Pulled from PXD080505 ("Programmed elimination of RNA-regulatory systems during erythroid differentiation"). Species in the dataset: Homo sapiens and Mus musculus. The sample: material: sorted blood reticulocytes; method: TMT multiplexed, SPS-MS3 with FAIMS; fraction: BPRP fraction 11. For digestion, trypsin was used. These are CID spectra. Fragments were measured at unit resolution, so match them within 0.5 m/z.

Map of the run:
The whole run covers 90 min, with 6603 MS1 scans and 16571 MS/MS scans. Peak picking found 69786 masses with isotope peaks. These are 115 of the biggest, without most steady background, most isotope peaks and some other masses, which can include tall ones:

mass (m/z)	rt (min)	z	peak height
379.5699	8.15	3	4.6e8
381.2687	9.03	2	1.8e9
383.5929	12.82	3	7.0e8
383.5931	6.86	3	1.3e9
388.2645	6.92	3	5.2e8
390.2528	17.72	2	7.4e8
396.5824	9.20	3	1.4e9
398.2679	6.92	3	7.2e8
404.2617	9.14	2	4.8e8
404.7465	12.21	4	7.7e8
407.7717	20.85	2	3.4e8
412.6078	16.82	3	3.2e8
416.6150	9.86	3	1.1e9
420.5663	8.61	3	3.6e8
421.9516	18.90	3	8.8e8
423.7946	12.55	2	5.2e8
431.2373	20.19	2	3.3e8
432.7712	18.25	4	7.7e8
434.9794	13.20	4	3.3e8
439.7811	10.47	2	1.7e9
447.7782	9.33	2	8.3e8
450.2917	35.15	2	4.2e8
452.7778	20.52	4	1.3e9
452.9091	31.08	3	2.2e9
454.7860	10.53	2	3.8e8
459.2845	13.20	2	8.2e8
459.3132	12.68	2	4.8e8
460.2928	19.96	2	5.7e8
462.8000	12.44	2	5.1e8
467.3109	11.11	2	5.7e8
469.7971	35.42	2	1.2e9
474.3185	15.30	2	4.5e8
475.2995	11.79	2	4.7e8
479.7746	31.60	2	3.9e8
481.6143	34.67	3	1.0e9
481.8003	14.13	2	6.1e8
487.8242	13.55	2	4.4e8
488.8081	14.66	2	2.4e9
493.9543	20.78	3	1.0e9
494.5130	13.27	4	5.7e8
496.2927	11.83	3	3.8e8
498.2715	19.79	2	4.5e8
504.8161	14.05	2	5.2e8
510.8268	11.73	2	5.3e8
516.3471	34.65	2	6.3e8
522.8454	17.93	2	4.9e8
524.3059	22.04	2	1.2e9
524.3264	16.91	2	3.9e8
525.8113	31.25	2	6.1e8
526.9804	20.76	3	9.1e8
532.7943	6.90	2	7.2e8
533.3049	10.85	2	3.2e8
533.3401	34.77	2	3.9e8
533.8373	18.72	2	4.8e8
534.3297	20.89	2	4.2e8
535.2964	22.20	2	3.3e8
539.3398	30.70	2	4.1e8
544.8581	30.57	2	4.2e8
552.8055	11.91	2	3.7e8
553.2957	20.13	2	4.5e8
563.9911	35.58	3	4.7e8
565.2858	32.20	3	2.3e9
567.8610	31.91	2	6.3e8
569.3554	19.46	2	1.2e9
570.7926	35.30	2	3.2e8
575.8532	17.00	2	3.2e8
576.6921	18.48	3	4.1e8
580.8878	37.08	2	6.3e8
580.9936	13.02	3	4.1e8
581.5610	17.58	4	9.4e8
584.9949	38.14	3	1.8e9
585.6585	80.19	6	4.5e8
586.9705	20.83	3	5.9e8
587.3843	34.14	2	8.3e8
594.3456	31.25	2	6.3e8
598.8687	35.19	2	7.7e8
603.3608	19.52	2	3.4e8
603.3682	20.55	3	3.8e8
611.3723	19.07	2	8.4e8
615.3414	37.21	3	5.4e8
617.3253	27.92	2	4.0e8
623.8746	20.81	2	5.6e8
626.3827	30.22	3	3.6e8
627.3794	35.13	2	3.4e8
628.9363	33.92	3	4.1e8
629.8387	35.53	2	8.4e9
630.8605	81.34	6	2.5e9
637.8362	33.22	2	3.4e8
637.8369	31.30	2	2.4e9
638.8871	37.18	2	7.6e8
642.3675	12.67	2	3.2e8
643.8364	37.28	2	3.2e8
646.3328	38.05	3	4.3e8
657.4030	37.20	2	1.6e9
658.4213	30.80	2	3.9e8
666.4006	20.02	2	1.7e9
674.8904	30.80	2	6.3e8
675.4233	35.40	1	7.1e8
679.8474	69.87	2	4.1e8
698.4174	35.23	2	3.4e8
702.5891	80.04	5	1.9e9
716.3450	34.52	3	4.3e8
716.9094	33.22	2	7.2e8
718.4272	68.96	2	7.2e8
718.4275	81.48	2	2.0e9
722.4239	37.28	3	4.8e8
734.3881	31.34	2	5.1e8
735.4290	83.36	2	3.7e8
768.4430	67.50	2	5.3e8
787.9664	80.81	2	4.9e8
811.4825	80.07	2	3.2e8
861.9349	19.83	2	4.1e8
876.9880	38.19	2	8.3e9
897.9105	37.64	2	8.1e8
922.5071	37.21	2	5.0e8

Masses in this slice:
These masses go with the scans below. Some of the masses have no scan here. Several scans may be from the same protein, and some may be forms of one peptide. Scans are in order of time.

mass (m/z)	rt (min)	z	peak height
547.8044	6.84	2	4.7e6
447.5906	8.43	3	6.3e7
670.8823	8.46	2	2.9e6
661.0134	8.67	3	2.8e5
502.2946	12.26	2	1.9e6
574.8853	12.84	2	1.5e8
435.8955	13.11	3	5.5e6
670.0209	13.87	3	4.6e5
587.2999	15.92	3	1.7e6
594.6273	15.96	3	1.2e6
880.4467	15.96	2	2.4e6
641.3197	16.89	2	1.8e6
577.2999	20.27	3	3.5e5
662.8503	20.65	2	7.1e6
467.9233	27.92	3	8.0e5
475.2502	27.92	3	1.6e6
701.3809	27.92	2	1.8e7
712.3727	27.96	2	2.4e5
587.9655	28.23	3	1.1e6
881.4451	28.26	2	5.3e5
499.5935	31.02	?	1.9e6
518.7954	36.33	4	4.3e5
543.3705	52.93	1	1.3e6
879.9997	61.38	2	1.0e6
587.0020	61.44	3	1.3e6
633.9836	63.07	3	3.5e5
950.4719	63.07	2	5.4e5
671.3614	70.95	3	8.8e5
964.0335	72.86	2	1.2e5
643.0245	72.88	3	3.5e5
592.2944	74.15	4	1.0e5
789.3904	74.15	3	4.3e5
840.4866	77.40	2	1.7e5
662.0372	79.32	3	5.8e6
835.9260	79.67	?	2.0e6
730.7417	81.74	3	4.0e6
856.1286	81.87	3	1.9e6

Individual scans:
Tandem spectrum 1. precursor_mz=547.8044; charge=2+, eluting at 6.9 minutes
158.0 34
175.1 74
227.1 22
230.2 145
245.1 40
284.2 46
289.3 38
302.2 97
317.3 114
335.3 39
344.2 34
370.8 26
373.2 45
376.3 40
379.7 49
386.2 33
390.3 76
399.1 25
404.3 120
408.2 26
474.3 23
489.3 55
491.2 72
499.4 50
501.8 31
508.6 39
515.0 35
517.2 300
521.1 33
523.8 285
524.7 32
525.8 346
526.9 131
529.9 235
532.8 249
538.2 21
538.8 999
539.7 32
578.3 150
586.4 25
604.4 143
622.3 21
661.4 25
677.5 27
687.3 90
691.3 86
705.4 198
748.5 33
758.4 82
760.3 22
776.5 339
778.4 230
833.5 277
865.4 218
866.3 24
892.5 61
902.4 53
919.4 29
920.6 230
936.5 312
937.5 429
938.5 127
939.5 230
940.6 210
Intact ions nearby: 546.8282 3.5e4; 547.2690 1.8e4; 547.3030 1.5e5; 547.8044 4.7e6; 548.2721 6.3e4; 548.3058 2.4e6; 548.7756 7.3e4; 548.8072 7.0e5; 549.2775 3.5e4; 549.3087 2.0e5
Peptide matches:
- [TMT6plex]-SSISTAGSR (99%)
From: 2'-5'-oligoadenylate synthase 3 (Oas3, Q8VI93)
Peak assignments: 538.8 (parent-H2O^2), 776.5 (b6), 517.2 (b3), 833.5 (b7), 778.4 (y8), 920.6 (b8), 705.4 (b5), 578.3 (y6), 604.4 (b4), 404.3 (b2), 317.3 (b1), 302.2 (y3-NH3), 687.3 (b5-H2O), 691.3 (y7), 758.4 (b6-H2O), 390.3 (y4), 175.1 (y1), 892.5 (a8), 489.3 (a3), 499.4 (b3-H2O), 373.2 (y4-NH3), 245.1 (y2-NH3), 376.3 (a2), 289.3 (a1), 158.0 (y1-NH3), 748.5 (a6), 386.2 (b2-H2O), 677.5 (a5), 586.4 (b4-H2O), 474.3 (y5-NH3)

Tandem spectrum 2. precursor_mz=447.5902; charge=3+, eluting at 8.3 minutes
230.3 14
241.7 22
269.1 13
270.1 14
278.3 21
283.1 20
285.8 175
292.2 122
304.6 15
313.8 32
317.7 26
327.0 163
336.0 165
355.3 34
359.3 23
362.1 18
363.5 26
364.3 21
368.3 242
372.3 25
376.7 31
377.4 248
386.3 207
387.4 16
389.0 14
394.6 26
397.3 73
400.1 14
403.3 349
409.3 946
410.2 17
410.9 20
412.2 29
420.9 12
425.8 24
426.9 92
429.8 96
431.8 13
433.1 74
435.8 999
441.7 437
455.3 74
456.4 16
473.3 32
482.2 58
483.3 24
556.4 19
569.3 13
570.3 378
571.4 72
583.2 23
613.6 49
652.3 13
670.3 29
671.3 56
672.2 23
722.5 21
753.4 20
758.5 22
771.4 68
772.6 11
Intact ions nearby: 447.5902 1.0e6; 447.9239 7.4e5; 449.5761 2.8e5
Peptide matches:
- [TMT6plex]-DHTSTPK[TMT6plex]P (99%)
From: Isoform Er3 of Ankyrin-1 (Ank1, Q02357-3) (or a close relative)
Peak assignments: 409.3 (b7^3), 441.7 (parent-H2O^3), 570.3 (y3), 377.4 (b5-H2O^2), 386.3 (b5^2), 285.8 (y3^2), 336.0 (b4^2 or y4^2), 292.2 (b3^2), 571.4 (y3+i), 771.4 (b5), 482.2 (b2), 671.3 (y4), 473.3 (y2), 670.3 (b4), 483.3 (b2+i), 583.2 (b3), 672.2 (y4+i), 758.5 (y5), 772.6 (b5+i)

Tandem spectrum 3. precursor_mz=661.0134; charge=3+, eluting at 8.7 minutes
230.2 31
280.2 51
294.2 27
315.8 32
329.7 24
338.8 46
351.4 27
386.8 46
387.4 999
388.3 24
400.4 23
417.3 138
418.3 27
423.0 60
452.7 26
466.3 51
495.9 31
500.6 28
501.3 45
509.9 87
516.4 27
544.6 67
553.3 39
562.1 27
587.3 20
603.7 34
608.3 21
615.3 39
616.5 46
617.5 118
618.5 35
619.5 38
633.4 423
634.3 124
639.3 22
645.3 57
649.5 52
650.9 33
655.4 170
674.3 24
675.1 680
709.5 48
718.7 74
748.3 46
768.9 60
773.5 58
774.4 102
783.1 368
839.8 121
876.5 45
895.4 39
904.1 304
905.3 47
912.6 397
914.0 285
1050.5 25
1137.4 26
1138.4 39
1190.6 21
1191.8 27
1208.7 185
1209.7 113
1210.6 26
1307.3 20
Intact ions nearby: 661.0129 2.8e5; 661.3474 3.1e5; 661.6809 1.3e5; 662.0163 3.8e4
Peptide matches:
- [TMT6plex]-K[TMT6plex]ADASSSQDSELER (99%)
From: Protein phosphatase EYA3 (Eya3, P97480)
Peak assignments: 387.4 (b3^2), 675.1 (b9^2), 633.4 (y5), 783.1 (b11^2), 904.1 (b13^2), 1208.7 (y11), 655.4 (parent-H2O^3), 417.3 (y3), 634.3 (y5+i), 839.8 (b12^2), 617.5 (b8^2), 1209.7 (y11+i), 509.9 (b6^2), 773.5 (b3), 748.3 (y6), 876.5 (y7), 553.3 (b7^2), 615.3 (y5-H2O), 418.3 (y3+i), 1137.4 (y10), 1050.5 (y9), 587.3 (b1)

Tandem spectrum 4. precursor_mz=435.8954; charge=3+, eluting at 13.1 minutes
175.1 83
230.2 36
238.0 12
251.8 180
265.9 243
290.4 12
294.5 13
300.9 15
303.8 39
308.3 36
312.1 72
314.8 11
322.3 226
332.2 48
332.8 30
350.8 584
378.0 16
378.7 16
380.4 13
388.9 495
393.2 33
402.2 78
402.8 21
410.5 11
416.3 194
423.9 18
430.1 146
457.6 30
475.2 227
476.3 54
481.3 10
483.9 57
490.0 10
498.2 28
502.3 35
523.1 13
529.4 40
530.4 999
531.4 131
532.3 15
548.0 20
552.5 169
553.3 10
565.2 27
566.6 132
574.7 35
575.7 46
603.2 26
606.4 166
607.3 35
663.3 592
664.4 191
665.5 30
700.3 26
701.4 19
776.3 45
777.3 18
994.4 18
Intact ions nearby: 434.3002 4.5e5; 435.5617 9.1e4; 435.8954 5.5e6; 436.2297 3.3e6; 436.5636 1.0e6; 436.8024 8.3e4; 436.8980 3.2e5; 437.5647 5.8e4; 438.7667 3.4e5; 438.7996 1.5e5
Peptide matches:
- [TMT6plex]-YHLGMYHR (99%)
From: 2-oxoglutarate dehydrogenase complex component E1 (Ogdh, Q60597)
Peak assignments: 530.4 (b2), 663.3 (y5), 350.8 (b4^2), 388.9 (y6^2), 265.9 (b2^2), 475.2 (y3), 322.3 (b3^2), 416.3 (b5^2), 664.4 (y5+i), 606.4 (y4), 430.1 (parent-H2O^3), 566.6 (b7^2), 531.4 (b2+i), 175.1 (y1), 312.1 (y2), 476.3 (y3+i), 332.2 (y5^2), 776.3 (y6), 303.8 (y4^2), 607.3 (y4+i), 502.3 (a2), 393.2 (b1), 457.6 (y7^2), 700.3 (b4), 777.3 (y6+i)

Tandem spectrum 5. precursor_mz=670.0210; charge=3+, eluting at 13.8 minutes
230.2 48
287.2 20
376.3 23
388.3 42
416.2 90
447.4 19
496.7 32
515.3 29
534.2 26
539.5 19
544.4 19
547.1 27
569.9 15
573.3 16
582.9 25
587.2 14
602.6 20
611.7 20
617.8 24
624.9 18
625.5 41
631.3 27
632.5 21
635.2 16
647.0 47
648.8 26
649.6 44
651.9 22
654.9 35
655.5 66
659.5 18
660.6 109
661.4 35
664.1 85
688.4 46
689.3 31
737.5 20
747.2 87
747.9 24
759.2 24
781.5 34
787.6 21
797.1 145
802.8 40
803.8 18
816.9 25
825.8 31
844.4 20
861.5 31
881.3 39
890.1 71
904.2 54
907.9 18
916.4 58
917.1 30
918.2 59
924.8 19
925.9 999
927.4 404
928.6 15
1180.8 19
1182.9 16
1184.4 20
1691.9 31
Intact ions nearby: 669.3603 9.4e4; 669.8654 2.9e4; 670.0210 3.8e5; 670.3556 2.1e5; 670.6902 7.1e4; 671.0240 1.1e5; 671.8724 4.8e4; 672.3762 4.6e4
Peptide matches: no reliable match

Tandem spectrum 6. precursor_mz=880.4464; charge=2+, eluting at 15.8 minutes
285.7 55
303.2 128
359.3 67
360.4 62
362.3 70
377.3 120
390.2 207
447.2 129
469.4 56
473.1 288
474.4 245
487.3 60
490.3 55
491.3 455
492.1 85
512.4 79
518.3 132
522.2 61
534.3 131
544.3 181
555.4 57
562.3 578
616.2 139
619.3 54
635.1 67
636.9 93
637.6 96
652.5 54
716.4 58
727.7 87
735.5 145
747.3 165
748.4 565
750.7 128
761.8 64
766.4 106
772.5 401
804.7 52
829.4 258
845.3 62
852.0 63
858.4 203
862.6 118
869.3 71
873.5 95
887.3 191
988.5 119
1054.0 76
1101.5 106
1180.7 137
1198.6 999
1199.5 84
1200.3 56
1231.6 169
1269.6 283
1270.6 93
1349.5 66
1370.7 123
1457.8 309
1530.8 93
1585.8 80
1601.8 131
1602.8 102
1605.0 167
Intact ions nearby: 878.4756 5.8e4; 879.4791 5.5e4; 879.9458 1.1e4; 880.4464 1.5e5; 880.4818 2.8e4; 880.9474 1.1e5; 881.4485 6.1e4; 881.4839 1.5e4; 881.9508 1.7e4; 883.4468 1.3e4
Peptide matches:
- [TMT6plex]-C[Carbamidomethyl]TAPLTPSSSPEQR (99%)
From: Serine/threonine-protein phosphatase 6 regulatory subunit 3 (Ppp6r3, Q922D4)
Peak assignments: 1198.6 (y11), 562.3 (b3), 491.3 (b2), 772.5 (b5), 1457.8 (b12), 473.1 (b2-H2O), 1269.6 (y12), 390.2 (b1), 887.3 (y8), 544.3 (b3-H2O), 1231.6 (b10), 616.2 (y5), 534.3 (a3), 303.2 (y2), 1370.7 (y13), 988.5 (y9), 1101.5 (y10), 873.5 (b6), 1270.6 (y12+i), 1199.5 (y11+i), 1585.8 (b13), 512.4 (y4-NH3), 869.3 (y8-H2O), 362.3 (a1)

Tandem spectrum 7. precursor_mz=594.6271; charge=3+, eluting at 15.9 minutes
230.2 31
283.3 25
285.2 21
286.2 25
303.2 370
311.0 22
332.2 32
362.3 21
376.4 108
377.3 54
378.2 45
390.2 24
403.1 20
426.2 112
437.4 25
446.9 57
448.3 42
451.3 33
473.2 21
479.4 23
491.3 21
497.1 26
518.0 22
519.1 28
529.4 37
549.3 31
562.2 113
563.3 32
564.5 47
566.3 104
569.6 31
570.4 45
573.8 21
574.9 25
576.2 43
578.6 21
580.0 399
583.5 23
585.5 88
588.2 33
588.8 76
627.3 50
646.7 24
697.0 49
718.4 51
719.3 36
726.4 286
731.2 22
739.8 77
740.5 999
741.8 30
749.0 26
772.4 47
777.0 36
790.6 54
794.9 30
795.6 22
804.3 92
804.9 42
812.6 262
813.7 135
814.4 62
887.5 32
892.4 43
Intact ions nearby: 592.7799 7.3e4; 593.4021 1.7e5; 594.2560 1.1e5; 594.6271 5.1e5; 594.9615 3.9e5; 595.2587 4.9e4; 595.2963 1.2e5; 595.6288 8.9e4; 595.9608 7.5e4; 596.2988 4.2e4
Peptide matches: no reliable match

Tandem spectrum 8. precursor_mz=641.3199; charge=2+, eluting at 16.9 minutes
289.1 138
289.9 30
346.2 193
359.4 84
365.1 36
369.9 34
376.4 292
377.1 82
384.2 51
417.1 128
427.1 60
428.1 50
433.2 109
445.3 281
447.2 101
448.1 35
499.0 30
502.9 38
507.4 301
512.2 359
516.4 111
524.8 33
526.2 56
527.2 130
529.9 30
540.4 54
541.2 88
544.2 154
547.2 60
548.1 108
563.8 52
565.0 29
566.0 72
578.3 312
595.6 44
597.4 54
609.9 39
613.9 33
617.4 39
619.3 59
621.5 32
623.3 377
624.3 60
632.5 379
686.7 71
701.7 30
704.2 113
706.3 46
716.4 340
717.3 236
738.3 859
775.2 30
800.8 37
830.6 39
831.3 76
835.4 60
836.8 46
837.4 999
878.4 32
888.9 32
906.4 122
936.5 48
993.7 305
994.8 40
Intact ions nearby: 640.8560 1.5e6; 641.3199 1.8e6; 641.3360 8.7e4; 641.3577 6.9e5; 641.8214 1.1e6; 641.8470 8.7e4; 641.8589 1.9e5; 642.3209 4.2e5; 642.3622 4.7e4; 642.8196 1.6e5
Peptide matches:
- C[Carbamidomethyl]QGVVC[Carbamidomethyl]AMK[TMT6plex] (99%)
From: Cold shock domain-containing protein E1 (Csde1, Q91W50)
Peak assignments: 837.4 (y5), 738.3 (y4), 632.5 (parent-H2O^2), 578.3 (y3), 993.7 (y7), 507.4 (y2), 376.4 (y1), 445.3 (b4), 346.2 (b3), 544.2 (b5), 289.1 (b2), 527.2 (b5-NH3), 906.4 (b8), 704.2 (b6), 359.4 (y1-NH3), 427.1 (b4-H2O), 936.5 (y6), 994.8 (y7+i), 878.4 (a8)

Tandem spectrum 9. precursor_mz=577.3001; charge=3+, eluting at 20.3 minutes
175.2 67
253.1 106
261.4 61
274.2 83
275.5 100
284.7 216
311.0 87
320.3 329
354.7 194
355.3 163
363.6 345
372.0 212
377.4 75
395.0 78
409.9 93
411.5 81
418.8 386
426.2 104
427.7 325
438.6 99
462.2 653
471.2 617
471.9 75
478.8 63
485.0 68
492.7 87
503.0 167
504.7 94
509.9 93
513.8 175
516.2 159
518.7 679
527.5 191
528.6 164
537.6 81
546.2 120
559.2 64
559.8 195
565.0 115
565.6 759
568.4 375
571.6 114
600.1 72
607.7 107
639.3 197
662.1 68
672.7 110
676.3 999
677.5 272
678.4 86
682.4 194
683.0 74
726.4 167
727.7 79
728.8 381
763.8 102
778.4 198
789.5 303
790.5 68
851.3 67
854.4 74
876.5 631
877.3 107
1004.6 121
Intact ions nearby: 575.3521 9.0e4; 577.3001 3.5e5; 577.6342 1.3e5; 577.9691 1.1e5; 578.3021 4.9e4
Peptide matches:
- [TMT6plex]-HSNASQSLC[Carbamidomethyl]EIVR (99%)
From: Serine/threonine-protein phosphatase 6 regulatory subunit 3 (Ppp6r3, Q922D4)
Peak assignments: 676.3 (y5), 462.2 (b7-H2O^2), 876.5 (y7), 471.2 (b7^2), 418.8 (b6-H2O^2), 728.8 (b11^2), 568.4 (b3), 363.6 (b5^2), 320.3 (b4^2), 427.7 (b6^2), 789.5 (y6), 677.5 (y5+i), 284.7 (b3^2), 778.4 (b12^2), 639.3 (b4 or y11^2), 682.4 (y12^2), 726.4 (b5), 503.0 (y8^2), 516.2 (y4), 1004.6 (y8), 546.2 (y9^2), 571.6 (parent-H2O^3), 607.7 (b9^2), 877.3 (y7+i), 426.2 (a2), 438.6 (y7^2), 274.2 (y2), 854.4 (b6), 790.5 (y6+i), 175.2 (y1)

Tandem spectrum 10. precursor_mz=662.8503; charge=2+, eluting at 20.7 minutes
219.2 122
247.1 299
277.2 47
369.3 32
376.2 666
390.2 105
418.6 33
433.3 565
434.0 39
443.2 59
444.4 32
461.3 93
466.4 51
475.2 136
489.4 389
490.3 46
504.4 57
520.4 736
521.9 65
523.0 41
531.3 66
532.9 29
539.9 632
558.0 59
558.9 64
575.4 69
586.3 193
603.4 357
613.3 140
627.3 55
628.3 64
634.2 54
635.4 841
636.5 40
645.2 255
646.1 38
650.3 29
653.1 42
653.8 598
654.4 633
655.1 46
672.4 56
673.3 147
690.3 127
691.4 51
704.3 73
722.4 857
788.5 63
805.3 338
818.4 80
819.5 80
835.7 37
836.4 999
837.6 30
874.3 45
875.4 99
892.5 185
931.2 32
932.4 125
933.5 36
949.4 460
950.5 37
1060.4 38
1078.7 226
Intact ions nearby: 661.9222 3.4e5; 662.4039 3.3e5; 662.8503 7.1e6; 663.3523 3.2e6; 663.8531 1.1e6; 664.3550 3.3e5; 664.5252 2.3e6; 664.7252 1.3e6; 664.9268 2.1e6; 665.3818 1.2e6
Peptide matches:
- VFELNSDSGK[TMT6plex] (99%)
From: BSD domain-containing protein 1 (Bsdc1, Q80Y55)
Peak assignments: 836.4 (y6), 722.4 (y5), 635.4 (y4), 520.4 (y3), 376.2 (b3 or y1), 539.9 (y8^2), 653.8 (parent-H2O^2), 433.3 (y2), 949.4 (y7 or b9), 489.4 (b4), 603.4 (b5), 805.3 (b7), 247.1 (b2), 1078.7 (y8), 586.3 (b5-NH3), 892.5 (b8), 673.3 (b6-NH3), 613.3 (y9^2), 475.2 (y7^2), 690.3 (b6), 932.4 (b9-NH3), 219.2 (a2), 875.4 (b8-NH3), 461.3 (a4), 818.4 (y6-H2O), 704.3 (y5-H2O), 575.4 (a5), 788.5 (b7-NH3), 672.4 (b6-H2O), 691.4 (b6+i), 490.3 (b4+i), 874.3 (b8-H2O), 636.5 (y4+i), 933.5 (b9-NH3+i), 837.6 (y6+i)

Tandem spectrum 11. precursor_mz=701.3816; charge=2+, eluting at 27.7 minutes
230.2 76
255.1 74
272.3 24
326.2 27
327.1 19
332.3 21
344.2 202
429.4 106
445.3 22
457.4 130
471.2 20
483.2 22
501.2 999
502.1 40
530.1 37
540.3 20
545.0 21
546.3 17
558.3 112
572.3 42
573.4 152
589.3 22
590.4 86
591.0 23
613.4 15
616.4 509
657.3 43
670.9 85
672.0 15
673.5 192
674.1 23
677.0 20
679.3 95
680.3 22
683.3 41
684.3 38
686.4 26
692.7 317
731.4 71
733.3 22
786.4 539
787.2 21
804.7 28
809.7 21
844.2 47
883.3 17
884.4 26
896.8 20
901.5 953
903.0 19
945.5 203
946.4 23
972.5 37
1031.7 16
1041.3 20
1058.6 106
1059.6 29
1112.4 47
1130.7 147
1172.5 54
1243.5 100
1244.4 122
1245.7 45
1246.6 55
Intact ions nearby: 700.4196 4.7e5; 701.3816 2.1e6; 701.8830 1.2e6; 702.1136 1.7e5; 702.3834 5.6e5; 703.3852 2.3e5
Peptide matches:
- [TMT6plex]-NITLDDASAPR (99%)
From: Cold shock domain-containing protein E1 (Csde1, Q91W50)
Peak assignments: 501.2 (y5), 901.5 (b6), 786.4 (b5), 616.4 (y6), 692.7 (parent-H2O^2), 945.5 (y9), 344.2 (b1), 1130.7 (b9), 457.4 (b2), 558.3 (b3), 429.4 (a2), 1058.6 (y10), 731.4 (y7), 502.1 (y5+i), 972.5 (b7), 326.2 (y3-NH3), 884.4 (b6-NH3), 272.3 (y2), 946.4 (y9+i), 483.2 (y5-H2O), 787.2 (b5+i)

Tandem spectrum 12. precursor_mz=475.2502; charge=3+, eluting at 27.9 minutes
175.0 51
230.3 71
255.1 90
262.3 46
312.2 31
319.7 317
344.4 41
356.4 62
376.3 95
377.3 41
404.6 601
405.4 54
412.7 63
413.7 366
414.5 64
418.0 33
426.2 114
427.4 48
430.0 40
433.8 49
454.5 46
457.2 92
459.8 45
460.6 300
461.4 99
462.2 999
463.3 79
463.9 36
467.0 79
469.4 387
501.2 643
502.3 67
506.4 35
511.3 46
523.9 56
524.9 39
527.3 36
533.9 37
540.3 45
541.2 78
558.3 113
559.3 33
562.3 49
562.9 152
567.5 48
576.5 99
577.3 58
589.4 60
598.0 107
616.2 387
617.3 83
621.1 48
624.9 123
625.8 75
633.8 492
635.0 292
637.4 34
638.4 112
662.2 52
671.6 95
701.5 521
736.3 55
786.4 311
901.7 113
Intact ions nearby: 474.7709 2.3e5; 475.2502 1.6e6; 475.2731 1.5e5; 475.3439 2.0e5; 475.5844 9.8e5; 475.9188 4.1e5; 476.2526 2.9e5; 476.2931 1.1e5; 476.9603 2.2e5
Relative to scan 11, this peptide measures about 21.98 Da heavier. The peaks in common include scan 11's b2, b3, b5 and y5. Moved by the same mass: that scan's y6 to 638.4.
Peptide matches:
- [TMT6plex]-NITLDDASAPR, carrying a sodium ion in place of a proton (+21.982 Da) at an undetermined site (90%)
From: Cold shock domain-containing protein E1 (Csde1, Q91W50)
Peak assignments: 462.2 (b6^2), 501.2 (y5), 469.4 (parent-H2O^3), 616.2 (b10-H2O^2), 319.7 (y6^2), 786.4 (b5), 558.3 (b3), 638.4 (y6), 457.2 (b2), 255.1 (y2-NH3), 502.3 (y5+i), 175.0 (y1), 433.8 (y8^2), 540.3 (b3-H2O), 559.3 (b3+i)

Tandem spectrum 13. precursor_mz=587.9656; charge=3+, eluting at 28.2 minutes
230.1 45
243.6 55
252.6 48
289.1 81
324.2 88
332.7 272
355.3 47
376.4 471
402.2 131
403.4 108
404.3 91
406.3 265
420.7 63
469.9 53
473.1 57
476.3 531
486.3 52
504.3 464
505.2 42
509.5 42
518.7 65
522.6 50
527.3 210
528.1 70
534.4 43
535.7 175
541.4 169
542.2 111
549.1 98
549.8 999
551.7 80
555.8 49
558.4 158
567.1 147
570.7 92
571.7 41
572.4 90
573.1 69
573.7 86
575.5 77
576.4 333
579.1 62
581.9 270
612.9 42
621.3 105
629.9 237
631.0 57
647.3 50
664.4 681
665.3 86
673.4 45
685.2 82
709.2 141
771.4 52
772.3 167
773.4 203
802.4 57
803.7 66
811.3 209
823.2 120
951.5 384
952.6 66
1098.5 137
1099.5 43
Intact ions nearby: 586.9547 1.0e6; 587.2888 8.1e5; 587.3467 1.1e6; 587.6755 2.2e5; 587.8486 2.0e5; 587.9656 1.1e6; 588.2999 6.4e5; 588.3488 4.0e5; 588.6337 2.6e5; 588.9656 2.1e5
Peptide matches:
- [TMT6plex]-VGYC[Carbamidomethyl]NQFC[Carbamidomethyl]QK[TMT6plex] (99%)
From: Ubiquitin carboxyl-terminal hydrolase 19 (Usp19, Q3UJD6)
Peak assignments: 549.8 (b7^2), 664.4 (y3), 476.3 (b6^2), 376.4 (y1), 504.3 (y2), 951.5 (b6), 332.7 (y3^2), 581.9 (parent-H2O^3), 406.3 (y4^2), 629.9 (b8^2), 527.3 (y6^2), 811.3 (y4), 709.2 (b4), 1098.5 (b7), 823.2 (b5), 549.1 (b3), 665.3 (y3+i), 952.6 (b6+i), 486.3 (y2-H2O), 647.3 (y3-NH3), 1099.5 (b7+i), 505.2 (y2+i)

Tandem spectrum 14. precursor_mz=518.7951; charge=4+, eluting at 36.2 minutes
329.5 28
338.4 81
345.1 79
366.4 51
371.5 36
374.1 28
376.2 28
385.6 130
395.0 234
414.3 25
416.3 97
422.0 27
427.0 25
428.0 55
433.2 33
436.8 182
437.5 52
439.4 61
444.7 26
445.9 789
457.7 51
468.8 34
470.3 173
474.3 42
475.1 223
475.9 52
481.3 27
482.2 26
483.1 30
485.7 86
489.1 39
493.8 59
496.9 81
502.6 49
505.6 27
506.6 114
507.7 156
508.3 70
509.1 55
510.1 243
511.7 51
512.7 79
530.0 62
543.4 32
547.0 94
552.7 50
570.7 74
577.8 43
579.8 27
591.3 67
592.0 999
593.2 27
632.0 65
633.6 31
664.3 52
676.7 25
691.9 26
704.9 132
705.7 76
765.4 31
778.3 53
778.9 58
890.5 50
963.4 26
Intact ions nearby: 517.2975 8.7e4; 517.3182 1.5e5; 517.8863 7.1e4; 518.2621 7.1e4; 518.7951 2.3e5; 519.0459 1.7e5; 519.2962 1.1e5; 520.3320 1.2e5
Peptide matches:
- [TMT6plex]-LVAHNLHPAPEFTAAVR (99%)
From: 2'-5'-oligoadenylate synthase 3 (Oas3, Q8VI93)
Peak assignments: 592.0 (b9^2), 445.9 (y8^2), 395.0 (b9^3), 475.1 (y13^3), 470.3 (b11^3), 507.7 (b7^2), 704.9 (b11^2), 416.3 (y4), 664.3 (y6), 890.5 (y8), 414.3 (a2)

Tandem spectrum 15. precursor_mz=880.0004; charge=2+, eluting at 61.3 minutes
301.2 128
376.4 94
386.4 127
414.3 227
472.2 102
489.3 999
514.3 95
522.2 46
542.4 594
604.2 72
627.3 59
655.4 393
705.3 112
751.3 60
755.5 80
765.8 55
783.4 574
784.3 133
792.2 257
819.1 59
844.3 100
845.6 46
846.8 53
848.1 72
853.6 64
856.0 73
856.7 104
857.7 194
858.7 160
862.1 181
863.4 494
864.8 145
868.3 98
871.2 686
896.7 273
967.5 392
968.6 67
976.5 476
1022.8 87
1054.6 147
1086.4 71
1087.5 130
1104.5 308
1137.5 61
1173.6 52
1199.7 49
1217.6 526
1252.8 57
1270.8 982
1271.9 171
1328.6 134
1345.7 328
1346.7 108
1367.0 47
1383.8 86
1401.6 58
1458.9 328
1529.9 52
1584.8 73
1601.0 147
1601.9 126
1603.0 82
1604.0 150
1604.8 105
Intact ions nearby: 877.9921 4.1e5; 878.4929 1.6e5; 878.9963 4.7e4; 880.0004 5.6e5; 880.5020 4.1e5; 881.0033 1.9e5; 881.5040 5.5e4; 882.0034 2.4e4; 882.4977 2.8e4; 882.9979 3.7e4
Peptide matches:
- [TMT6plex]-ALQLQLASTDLSNR (99%)
From: 2'-5'-oligoadenylate synthase 3 (Oas3, Q8VI93)
Peak assignments: 489.3 (y4), 1270.8 (b10), 871.2 (parent-H2O^2), 542.4 (b3), 783.4 (b5), 1217.6 (y11), 863.4 (y8), 976.5 (y9), 655.4 (b4), 967.5 (b7), 1458.9 (y13), 1345.7 (y12), 1104.5 (y10), 896.7 (b6), 792.2 (y7), 414.3 (b2), 1271.9 (b10+i), 1054.6 (b8), 1328.6 (y12-NH3), 784.3 (b5+i), 1087.5 (y10-NH3), 301.2 (b1), 386.4 (a2), 705.3 (y6), 1346.7 (y12+i), 472.2 (y4-NH3), 514.3 (a3), 1383.8 (b11), 755.5 (a5), 1584.8 (b13), 604.2 (y5), 1086.4 (y10-H2O), 968.6 (b7+i), 627.3 (a4), 1199.7 (y11-H2O)

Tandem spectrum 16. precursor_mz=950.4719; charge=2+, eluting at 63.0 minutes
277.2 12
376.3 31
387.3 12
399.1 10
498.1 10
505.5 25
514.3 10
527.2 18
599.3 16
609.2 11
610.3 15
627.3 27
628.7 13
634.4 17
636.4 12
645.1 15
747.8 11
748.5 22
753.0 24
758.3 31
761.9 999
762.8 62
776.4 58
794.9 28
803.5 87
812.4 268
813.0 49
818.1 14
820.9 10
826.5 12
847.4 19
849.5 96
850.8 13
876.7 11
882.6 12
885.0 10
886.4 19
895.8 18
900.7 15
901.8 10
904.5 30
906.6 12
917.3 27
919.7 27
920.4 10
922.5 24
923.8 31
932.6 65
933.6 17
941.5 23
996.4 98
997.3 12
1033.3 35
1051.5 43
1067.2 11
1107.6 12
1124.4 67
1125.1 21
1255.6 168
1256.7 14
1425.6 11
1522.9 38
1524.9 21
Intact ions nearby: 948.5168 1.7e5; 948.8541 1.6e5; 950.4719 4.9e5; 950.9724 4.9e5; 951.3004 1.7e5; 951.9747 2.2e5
Peptide matches:
- FETPGIMQFTNEEK[TMT6plex] (99%)
From: 2-oxoglutarate dehydrogenase complex component E1 (Ogdh, Q60597)
Peak assignments: 761.9 (y11^2), 812.4 (y12^2), 1255.6 (y8), 996.4 (y6), 849.5 (y5), 803.5 (y12-H2O^2), 776.4 (b7), 1051.5 (b9), 1522.9 (y11), 1033.3 (b9-H2O), 758.3 (b7-H2O), 376.3 (y1), 904.5 (b8), 627.3 (b6-H2O), 505.5 (y2), 753.0 (y11-H2O^2), 941.5 (parent-H2O^2), 748.5 (y4), 1524.9 (b13), 1256.7 (y8+i), 997.3 (y6+i)

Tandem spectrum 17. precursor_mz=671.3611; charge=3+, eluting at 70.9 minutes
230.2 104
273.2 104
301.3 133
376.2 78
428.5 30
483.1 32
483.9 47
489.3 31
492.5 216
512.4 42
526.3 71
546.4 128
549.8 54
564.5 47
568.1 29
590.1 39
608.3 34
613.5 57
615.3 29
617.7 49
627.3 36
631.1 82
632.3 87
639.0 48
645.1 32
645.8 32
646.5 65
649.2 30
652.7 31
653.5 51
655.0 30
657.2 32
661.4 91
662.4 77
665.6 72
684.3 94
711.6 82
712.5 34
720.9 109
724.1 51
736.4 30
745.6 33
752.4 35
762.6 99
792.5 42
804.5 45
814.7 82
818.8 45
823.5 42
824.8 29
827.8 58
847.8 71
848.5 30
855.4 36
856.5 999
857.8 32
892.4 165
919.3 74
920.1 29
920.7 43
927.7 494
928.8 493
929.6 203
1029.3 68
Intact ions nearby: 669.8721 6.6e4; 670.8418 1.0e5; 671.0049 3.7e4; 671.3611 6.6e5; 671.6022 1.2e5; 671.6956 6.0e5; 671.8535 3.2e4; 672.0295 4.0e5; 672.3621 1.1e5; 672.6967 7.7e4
Peptide matches: no reliable match

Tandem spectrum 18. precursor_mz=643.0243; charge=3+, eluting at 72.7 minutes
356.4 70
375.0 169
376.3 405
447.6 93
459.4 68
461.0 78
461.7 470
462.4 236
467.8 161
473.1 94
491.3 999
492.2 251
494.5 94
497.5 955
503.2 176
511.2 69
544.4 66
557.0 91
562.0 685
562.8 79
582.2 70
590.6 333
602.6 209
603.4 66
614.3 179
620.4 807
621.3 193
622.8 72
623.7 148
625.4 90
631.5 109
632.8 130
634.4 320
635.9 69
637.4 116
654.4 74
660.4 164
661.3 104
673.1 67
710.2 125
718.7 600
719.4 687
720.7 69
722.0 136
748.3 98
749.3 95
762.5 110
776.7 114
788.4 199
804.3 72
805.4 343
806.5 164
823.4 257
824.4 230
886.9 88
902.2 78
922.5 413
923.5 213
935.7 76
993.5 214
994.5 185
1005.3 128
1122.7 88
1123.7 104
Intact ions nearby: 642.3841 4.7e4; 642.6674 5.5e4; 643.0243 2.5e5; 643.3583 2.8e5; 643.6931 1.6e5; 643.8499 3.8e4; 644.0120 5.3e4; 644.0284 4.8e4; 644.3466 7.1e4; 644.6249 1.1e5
Peptide matches:
- [TMT6plex]-IAVFYVAEGQEDK[TMT6plex] (99%)
From: Ral GTPase-activating protein subunit alpha-1 (Ralgapa1, Q6GYP7)
Peak assignments: 491.3 (y2), 497.5 (b7^2), 620.4 (y3), 562.0 (b8^2), 718.7 (b11^2), 461.7 (b6^2), 922.5 (b6), 376.3 (y1), 805.4 (y5), 590.6 (b9^2), 634.4 (y9^2), 823.4 (b5), 492.2 (y2+i), 993.5 (b7), 923.5 (b6+i), 788.4 (y5-NH3), 621.3 (y3+i), 503.2 (y7^2), 660.4 (b4), 806.5 (y5+i), 467.8 (y6^2), 776.7 (b12^2), 748.3 (y4), 625.4 (y9-H2O^2), 1122.7 (b8), 654.4 (b10^2)

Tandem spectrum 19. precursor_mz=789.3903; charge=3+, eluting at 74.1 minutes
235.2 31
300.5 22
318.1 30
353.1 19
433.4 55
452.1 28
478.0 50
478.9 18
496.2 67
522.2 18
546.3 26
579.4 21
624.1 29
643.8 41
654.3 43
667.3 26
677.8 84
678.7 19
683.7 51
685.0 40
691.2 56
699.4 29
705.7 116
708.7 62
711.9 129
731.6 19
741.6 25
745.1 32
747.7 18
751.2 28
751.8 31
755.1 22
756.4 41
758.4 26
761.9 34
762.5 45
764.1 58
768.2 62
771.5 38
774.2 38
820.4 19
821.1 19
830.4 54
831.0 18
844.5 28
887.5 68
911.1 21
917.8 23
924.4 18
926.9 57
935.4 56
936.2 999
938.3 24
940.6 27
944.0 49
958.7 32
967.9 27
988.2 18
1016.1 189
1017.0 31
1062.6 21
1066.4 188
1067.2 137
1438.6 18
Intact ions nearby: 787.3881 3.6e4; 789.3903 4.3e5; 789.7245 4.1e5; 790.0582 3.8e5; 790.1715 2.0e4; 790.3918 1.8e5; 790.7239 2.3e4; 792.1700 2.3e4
Peptide matches:
- SM[Oxidation]TC[Carbamidomethyl]PSTGLEEDVLFHIGK[TMT6plex] (99%)
From: 2-oxoglutarate dehydrogenase complex component E1 (Ogdh, Q60597)
Peak assignments: 936.2 (y15^2), 1016.1 (y16^2), 1066.4 (y17^2), 705.7 (y17-H2O^3), 677.8 (y16^3), 887.5 (y14^2), 496.2 (b4), 708.7 (y10^2), 433.4 (y2), 683.7 (y4), 235.2 (b2), 1062.6 (b10-H2O), 911.1 (b16^2)

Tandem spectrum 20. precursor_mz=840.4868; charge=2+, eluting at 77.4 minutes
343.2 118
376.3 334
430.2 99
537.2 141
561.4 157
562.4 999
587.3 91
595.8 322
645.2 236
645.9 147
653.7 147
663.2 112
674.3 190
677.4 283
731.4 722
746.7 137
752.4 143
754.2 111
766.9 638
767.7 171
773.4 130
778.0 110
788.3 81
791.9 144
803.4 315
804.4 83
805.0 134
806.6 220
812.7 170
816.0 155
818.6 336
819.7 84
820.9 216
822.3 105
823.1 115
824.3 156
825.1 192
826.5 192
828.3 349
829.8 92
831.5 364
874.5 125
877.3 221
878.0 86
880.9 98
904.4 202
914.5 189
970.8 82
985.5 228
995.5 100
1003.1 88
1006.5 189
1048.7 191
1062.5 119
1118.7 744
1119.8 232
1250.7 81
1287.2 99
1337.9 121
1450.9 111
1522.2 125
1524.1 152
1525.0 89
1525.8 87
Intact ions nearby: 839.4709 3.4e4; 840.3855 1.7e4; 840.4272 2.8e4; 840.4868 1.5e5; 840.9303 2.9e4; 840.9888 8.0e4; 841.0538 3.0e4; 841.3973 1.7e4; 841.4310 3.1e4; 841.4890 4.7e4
Peptide matches:
- [TMT6plex]-LSMLETVDSVK[TMT6plex] (99%)
From: Pyridoxal phosphate homeostasis protein (Plpbp, Q9Z2Y8)
Peak assignments: 562.4 (y3), 1118.7 (b8), 831.5 (parent-H2O^2), 376.3 (y1), 803.4 (b5), 677.4 (y4), 985.5 (b7-H2O), 904.4 (b6), 674.3 (b4), 1006.5 (y7), 561.4 (b3), 343.2 (b1), 430.2 (b2), 804.4 (b5+i), 1250.7 (y9)

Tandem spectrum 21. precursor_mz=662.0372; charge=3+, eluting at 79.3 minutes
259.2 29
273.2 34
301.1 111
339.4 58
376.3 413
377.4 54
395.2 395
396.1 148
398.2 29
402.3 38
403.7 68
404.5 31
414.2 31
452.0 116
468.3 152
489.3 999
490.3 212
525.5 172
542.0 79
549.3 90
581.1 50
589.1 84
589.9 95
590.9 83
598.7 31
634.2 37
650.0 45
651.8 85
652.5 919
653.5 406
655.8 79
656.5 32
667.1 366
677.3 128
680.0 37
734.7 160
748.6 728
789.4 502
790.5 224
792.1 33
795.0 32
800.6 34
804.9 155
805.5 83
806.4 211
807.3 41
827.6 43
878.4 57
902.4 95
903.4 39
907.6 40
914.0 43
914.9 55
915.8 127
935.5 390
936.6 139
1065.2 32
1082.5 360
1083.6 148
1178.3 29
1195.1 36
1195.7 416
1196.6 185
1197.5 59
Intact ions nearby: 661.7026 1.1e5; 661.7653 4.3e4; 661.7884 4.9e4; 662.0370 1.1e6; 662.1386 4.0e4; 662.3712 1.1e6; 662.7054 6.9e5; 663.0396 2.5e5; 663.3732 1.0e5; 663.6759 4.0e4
Peptide matches:
- [TMT6plex]-TAFQEEFIHYLK[TMT6plex] (99%)
From: Non-SMC condensin I complex, subunit G (Ncapg, E9PWG6)
Peak assignments: 489.3 (y2), 652.5 (y3), 748.6 (b10^2), 789.4 (y4), 1195.7 (b8), 376.3 (y1), 653.5 (y3+i), 395.2 (y4^2), 935.5 (b6), 667.1 (b9^2), 1082.5 (b7), 790.5 (y4+i), 490.3 (y2+i), 806.4 (b5), 1196.6 (b8+i), 525.5 (y6^2), 804.9 (b11^2), 468.3 (b6^2), 1083.6 (b7+i), 936.6 (b6+i), 677.3 (b4), 452.0 (y5^2), 589.9 (y7^2), 902.4 (y5), 549.3 (b3), 542.0 (b7^2), 377.4 (y1+i), 827.6 (y11^2), 807.3 (b5+i), 903.4 (y5+i), 402.3 (b2), 792.1 (y10^2)

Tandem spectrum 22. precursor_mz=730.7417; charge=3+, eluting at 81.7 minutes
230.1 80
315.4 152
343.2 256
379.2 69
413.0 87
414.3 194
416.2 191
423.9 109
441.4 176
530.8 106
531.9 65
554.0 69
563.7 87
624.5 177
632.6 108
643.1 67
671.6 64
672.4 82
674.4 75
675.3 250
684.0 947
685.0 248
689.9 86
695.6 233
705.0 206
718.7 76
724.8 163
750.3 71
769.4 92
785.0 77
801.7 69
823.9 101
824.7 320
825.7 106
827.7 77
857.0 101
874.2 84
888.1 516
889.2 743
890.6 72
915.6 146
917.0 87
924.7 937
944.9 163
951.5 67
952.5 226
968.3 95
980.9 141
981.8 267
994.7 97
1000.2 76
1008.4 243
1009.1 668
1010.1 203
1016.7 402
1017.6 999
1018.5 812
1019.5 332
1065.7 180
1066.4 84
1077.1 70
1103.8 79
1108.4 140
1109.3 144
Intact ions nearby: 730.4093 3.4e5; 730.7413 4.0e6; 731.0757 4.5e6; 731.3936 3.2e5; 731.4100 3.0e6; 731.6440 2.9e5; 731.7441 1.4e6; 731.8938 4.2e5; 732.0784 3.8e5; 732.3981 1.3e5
Peptide matches:
- [TMT6plex]-IAPLAEGALPYNLAELQR with a sodium ion in place of a proton (+21.982 Da); the site is not settled (40%)
From: Electrogenic aspartate/glutamate antiporter SLC25A12, mitochondrial (Slc25a12, Q8BH59), if the peptide is right
Peak assignments: 684.0 (y12^2), 924.7 (y17^2), 889.2 (y16^2), 888.1 (b15^2), 824.7 (b6), 343.2 (b1), 695.6 (b5), 952.5 (b8), 414.3 (b2), 416.2 (y3), 1065.7 (b9), 624.5 (b4), 944.9 (b16^2), 724.8 (parent-H2O^3), 315.4 (a1), 825.7 (b6+i), 563.7 (y9^2)

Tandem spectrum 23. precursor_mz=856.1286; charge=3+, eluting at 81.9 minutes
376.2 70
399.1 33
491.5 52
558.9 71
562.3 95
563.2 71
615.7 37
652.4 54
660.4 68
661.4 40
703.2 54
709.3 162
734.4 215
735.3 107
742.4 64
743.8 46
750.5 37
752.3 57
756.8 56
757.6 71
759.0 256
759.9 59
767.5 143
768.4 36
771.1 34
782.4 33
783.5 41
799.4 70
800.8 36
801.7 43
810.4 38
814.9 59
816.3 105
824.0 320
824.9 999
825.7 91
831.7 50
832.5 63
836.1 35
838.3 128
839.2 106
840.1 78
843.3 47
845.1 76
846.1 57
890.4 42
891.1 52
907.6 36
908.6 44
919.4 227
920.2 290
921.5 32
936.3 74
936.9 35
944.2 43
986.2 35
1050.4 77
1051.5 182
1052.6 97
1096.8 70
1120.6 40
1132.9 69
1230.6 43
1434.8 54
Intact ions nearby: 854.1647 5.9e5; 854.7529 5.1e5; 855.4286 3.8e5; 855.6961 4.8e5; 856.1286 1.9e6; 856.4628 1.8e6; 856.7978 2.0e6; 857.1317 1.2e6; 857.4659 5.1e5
Peptide matches:
- [TMT6plex]-PLVLDPADPTWNVGQGDWK[TMT6plex] (99%)
From: 2'-5'-oligoadenylate synthase 3 (Oas3, Q8VI93)
Peak assignments: 824.9 (b13^2), 759.0 (y11^2), 919.4 (y6), 734.4 (y4), 709.3 (b11-H2O^2 or b11-NH3^2), 767.5 (b5), 735.3 (y4+i), 816.3 (y12^2), 562.3 (y2), 376.2 (y1), 1434.8 (b11), 652.4 (b4), 1230.6 (b10-H2O), 1120.6 (y18^2), 907.6 (a7), 768.4 (b5+i)

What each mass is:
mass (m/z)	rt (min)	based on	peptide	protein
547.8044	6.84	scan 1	[TMT6plex]-SSISTAGSR	Oas3
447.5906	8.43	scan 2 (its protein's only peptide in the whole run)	[TMT6plex]-DHTSTPK[TMT6plex]P	Ank1 (or a close relative) (rests on one peptide)
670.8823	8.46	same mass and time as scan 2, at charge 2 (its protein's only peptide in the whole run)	[TMT6plex]-DHTSTPK[TMT6plex]P	Ank1 (or a close relative) (rests on one peptide)
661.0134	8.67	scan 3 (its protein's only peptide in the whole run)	[TMT6plex]-K[TMT6plex]ADASSSQDSELER	Eya3 (rests on one peptide)
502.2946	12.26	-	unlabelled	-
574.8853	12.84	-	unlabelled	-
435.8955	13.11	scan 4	[TMT6plex]-YHLGMYHR	Ogdh
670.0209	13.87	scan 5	unlabelled	-
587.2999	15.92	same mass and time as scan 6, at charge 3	[TMT6plex]-C[Carbamidomethyl]TAPLTPSSSPEQR	Ppp6r3
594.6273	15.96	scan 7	unlabelled	-
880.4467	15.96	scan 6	[TMT6plex]-C[Carbamidomethyl]TAPLTPSSSPEQR	Ppp6r3
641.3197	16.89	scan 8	C[Carbamidomethyl]QGVVC[Carbamidomethyl]AMK[TMT6plex]	Csde1
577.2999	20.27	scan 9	[TMT6plex]-HSNASQSLC[Carbamidomethyl]EIVR	Ppp6r3
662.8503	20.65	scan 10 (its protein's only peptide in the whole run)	VFELNSDSGK[TMT6plex]	Bsdc1 (rests on one peptide)
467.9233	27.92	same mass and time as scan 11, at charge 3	[TMT6plex]-NITLDDASAPR	Csde1
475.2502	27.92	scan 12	[TMT6plex]-NITLDDASAPR, carrying a sodium ion in place of a proton (+21.982 Da) at an undetermined site	Csde1
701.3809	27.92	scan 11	[TMT6plex]-NITLDDASAPR	Csde1
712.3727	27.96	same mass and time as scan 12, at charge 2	[TMT6plex]-NITLDDASAPR, carrying a sodium ion in place of a proton (+21.982 Da) at an undetermined site	Csde1
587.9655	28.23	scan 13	[TMT6plex]-VGYC[Carbamidomethyl]NQFC[Carbamidomethyl]QK[TMT6plex]	Usp19
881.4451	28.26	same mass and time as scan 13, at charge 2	[TMT6plex]-VGYC[Carbamidomethyl]NQFC[Carbamidomethyl]QK[TMT6plex]	Usp19
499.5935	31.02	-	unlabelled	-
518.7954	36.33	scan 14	[TMT6plex]-LVAHNLHPAPEFTAAVR	Oas3
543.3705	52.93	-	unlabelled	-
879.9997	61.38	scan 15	[TMT6plex]-ALQLQLASTDLSNR	Oas3
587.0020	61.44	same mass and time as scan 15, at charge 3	[TMT6plex]-ALQLQLASTDLSNR	Oas3
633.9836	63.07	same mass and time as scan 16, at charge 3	FETPGIMQFTNEEK[TMT6plex]	Ogdh
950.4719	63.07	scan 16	FETPGIMQFTNEEK[TMT6plex]	Ogdh
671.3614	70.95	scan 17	unlabelled	-
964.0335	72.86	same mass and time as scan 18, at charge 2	[TMT6plex]-IAVFYVAEGQEDK[TMT6plex]	Ralgapa1
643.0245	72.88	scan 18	[TMT6plex]-IAVFYVAEGQEDK[TMT6plex]	Ralgapa1
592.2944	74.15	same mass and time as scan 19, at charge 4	SM[Oxidation]TC[Carbamidomethyl]PSTGLEEDVLFHIGK[TMT6plex]	Ogdh
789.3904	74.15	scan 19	SM[Oxidation]TC[Carbamidomethyl]PSTGLEEDVLFHIGK[TMT6plex]	Ogdh
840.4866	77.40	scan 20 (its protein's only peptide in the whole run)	[TMT6plex]-LSMLETVDSVK[TMT6plex]	Plpbp (rests on one peptide)
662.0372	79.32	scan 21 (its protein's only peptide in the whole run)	[TMT6plex]-TAFQEEFIHYLK[TMT6plex]	Ncapg (rests on one peptide)
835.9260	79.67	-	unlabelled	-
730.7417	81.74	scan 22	[TMT6plex]-IAPLAEGALPYNLAELQR plus a sodium ion in place of a proton (+21.982 Da), site not determined (only a guess)	Slc25a12, if the peptide is right
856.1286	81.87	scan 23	[TMT6plex]-PLVLDPADPTWNVGQGDWK[TMT6plex]	Oas3

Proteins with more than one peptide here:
- Scans 1, 14, 15 and 23: 4 peptides of 2'-5'-oligoadenylate synthase 3 (Oas3, Q8VI93). These scans cover residues 14-30, 447-455, 578-591 and 747-765 of its 1138 residues.
- Scans 4, 16 and 19: 3 peptides of 2-oxoglutarate dehydrogenase complex component E1 (Ogdh, Q60597). These scans cover residues 238-251, 349-356 and 601-619 of its 1023 residues.
- Scans 6 and 9: 2 peptides of Serine/threonine-protein phosphatase 6 regulatory subunit 3 (Ppp6r3, Q922D4). These scans cover residues 208-220 and 815-828 of its 844 residues.
- Scans 8, 11 and 12: 2 peptides of Cold shock domain-containing protein E1 (Csde1, Q91W50). These scans cover residues 186-194 and 759-769 of its 798 residues.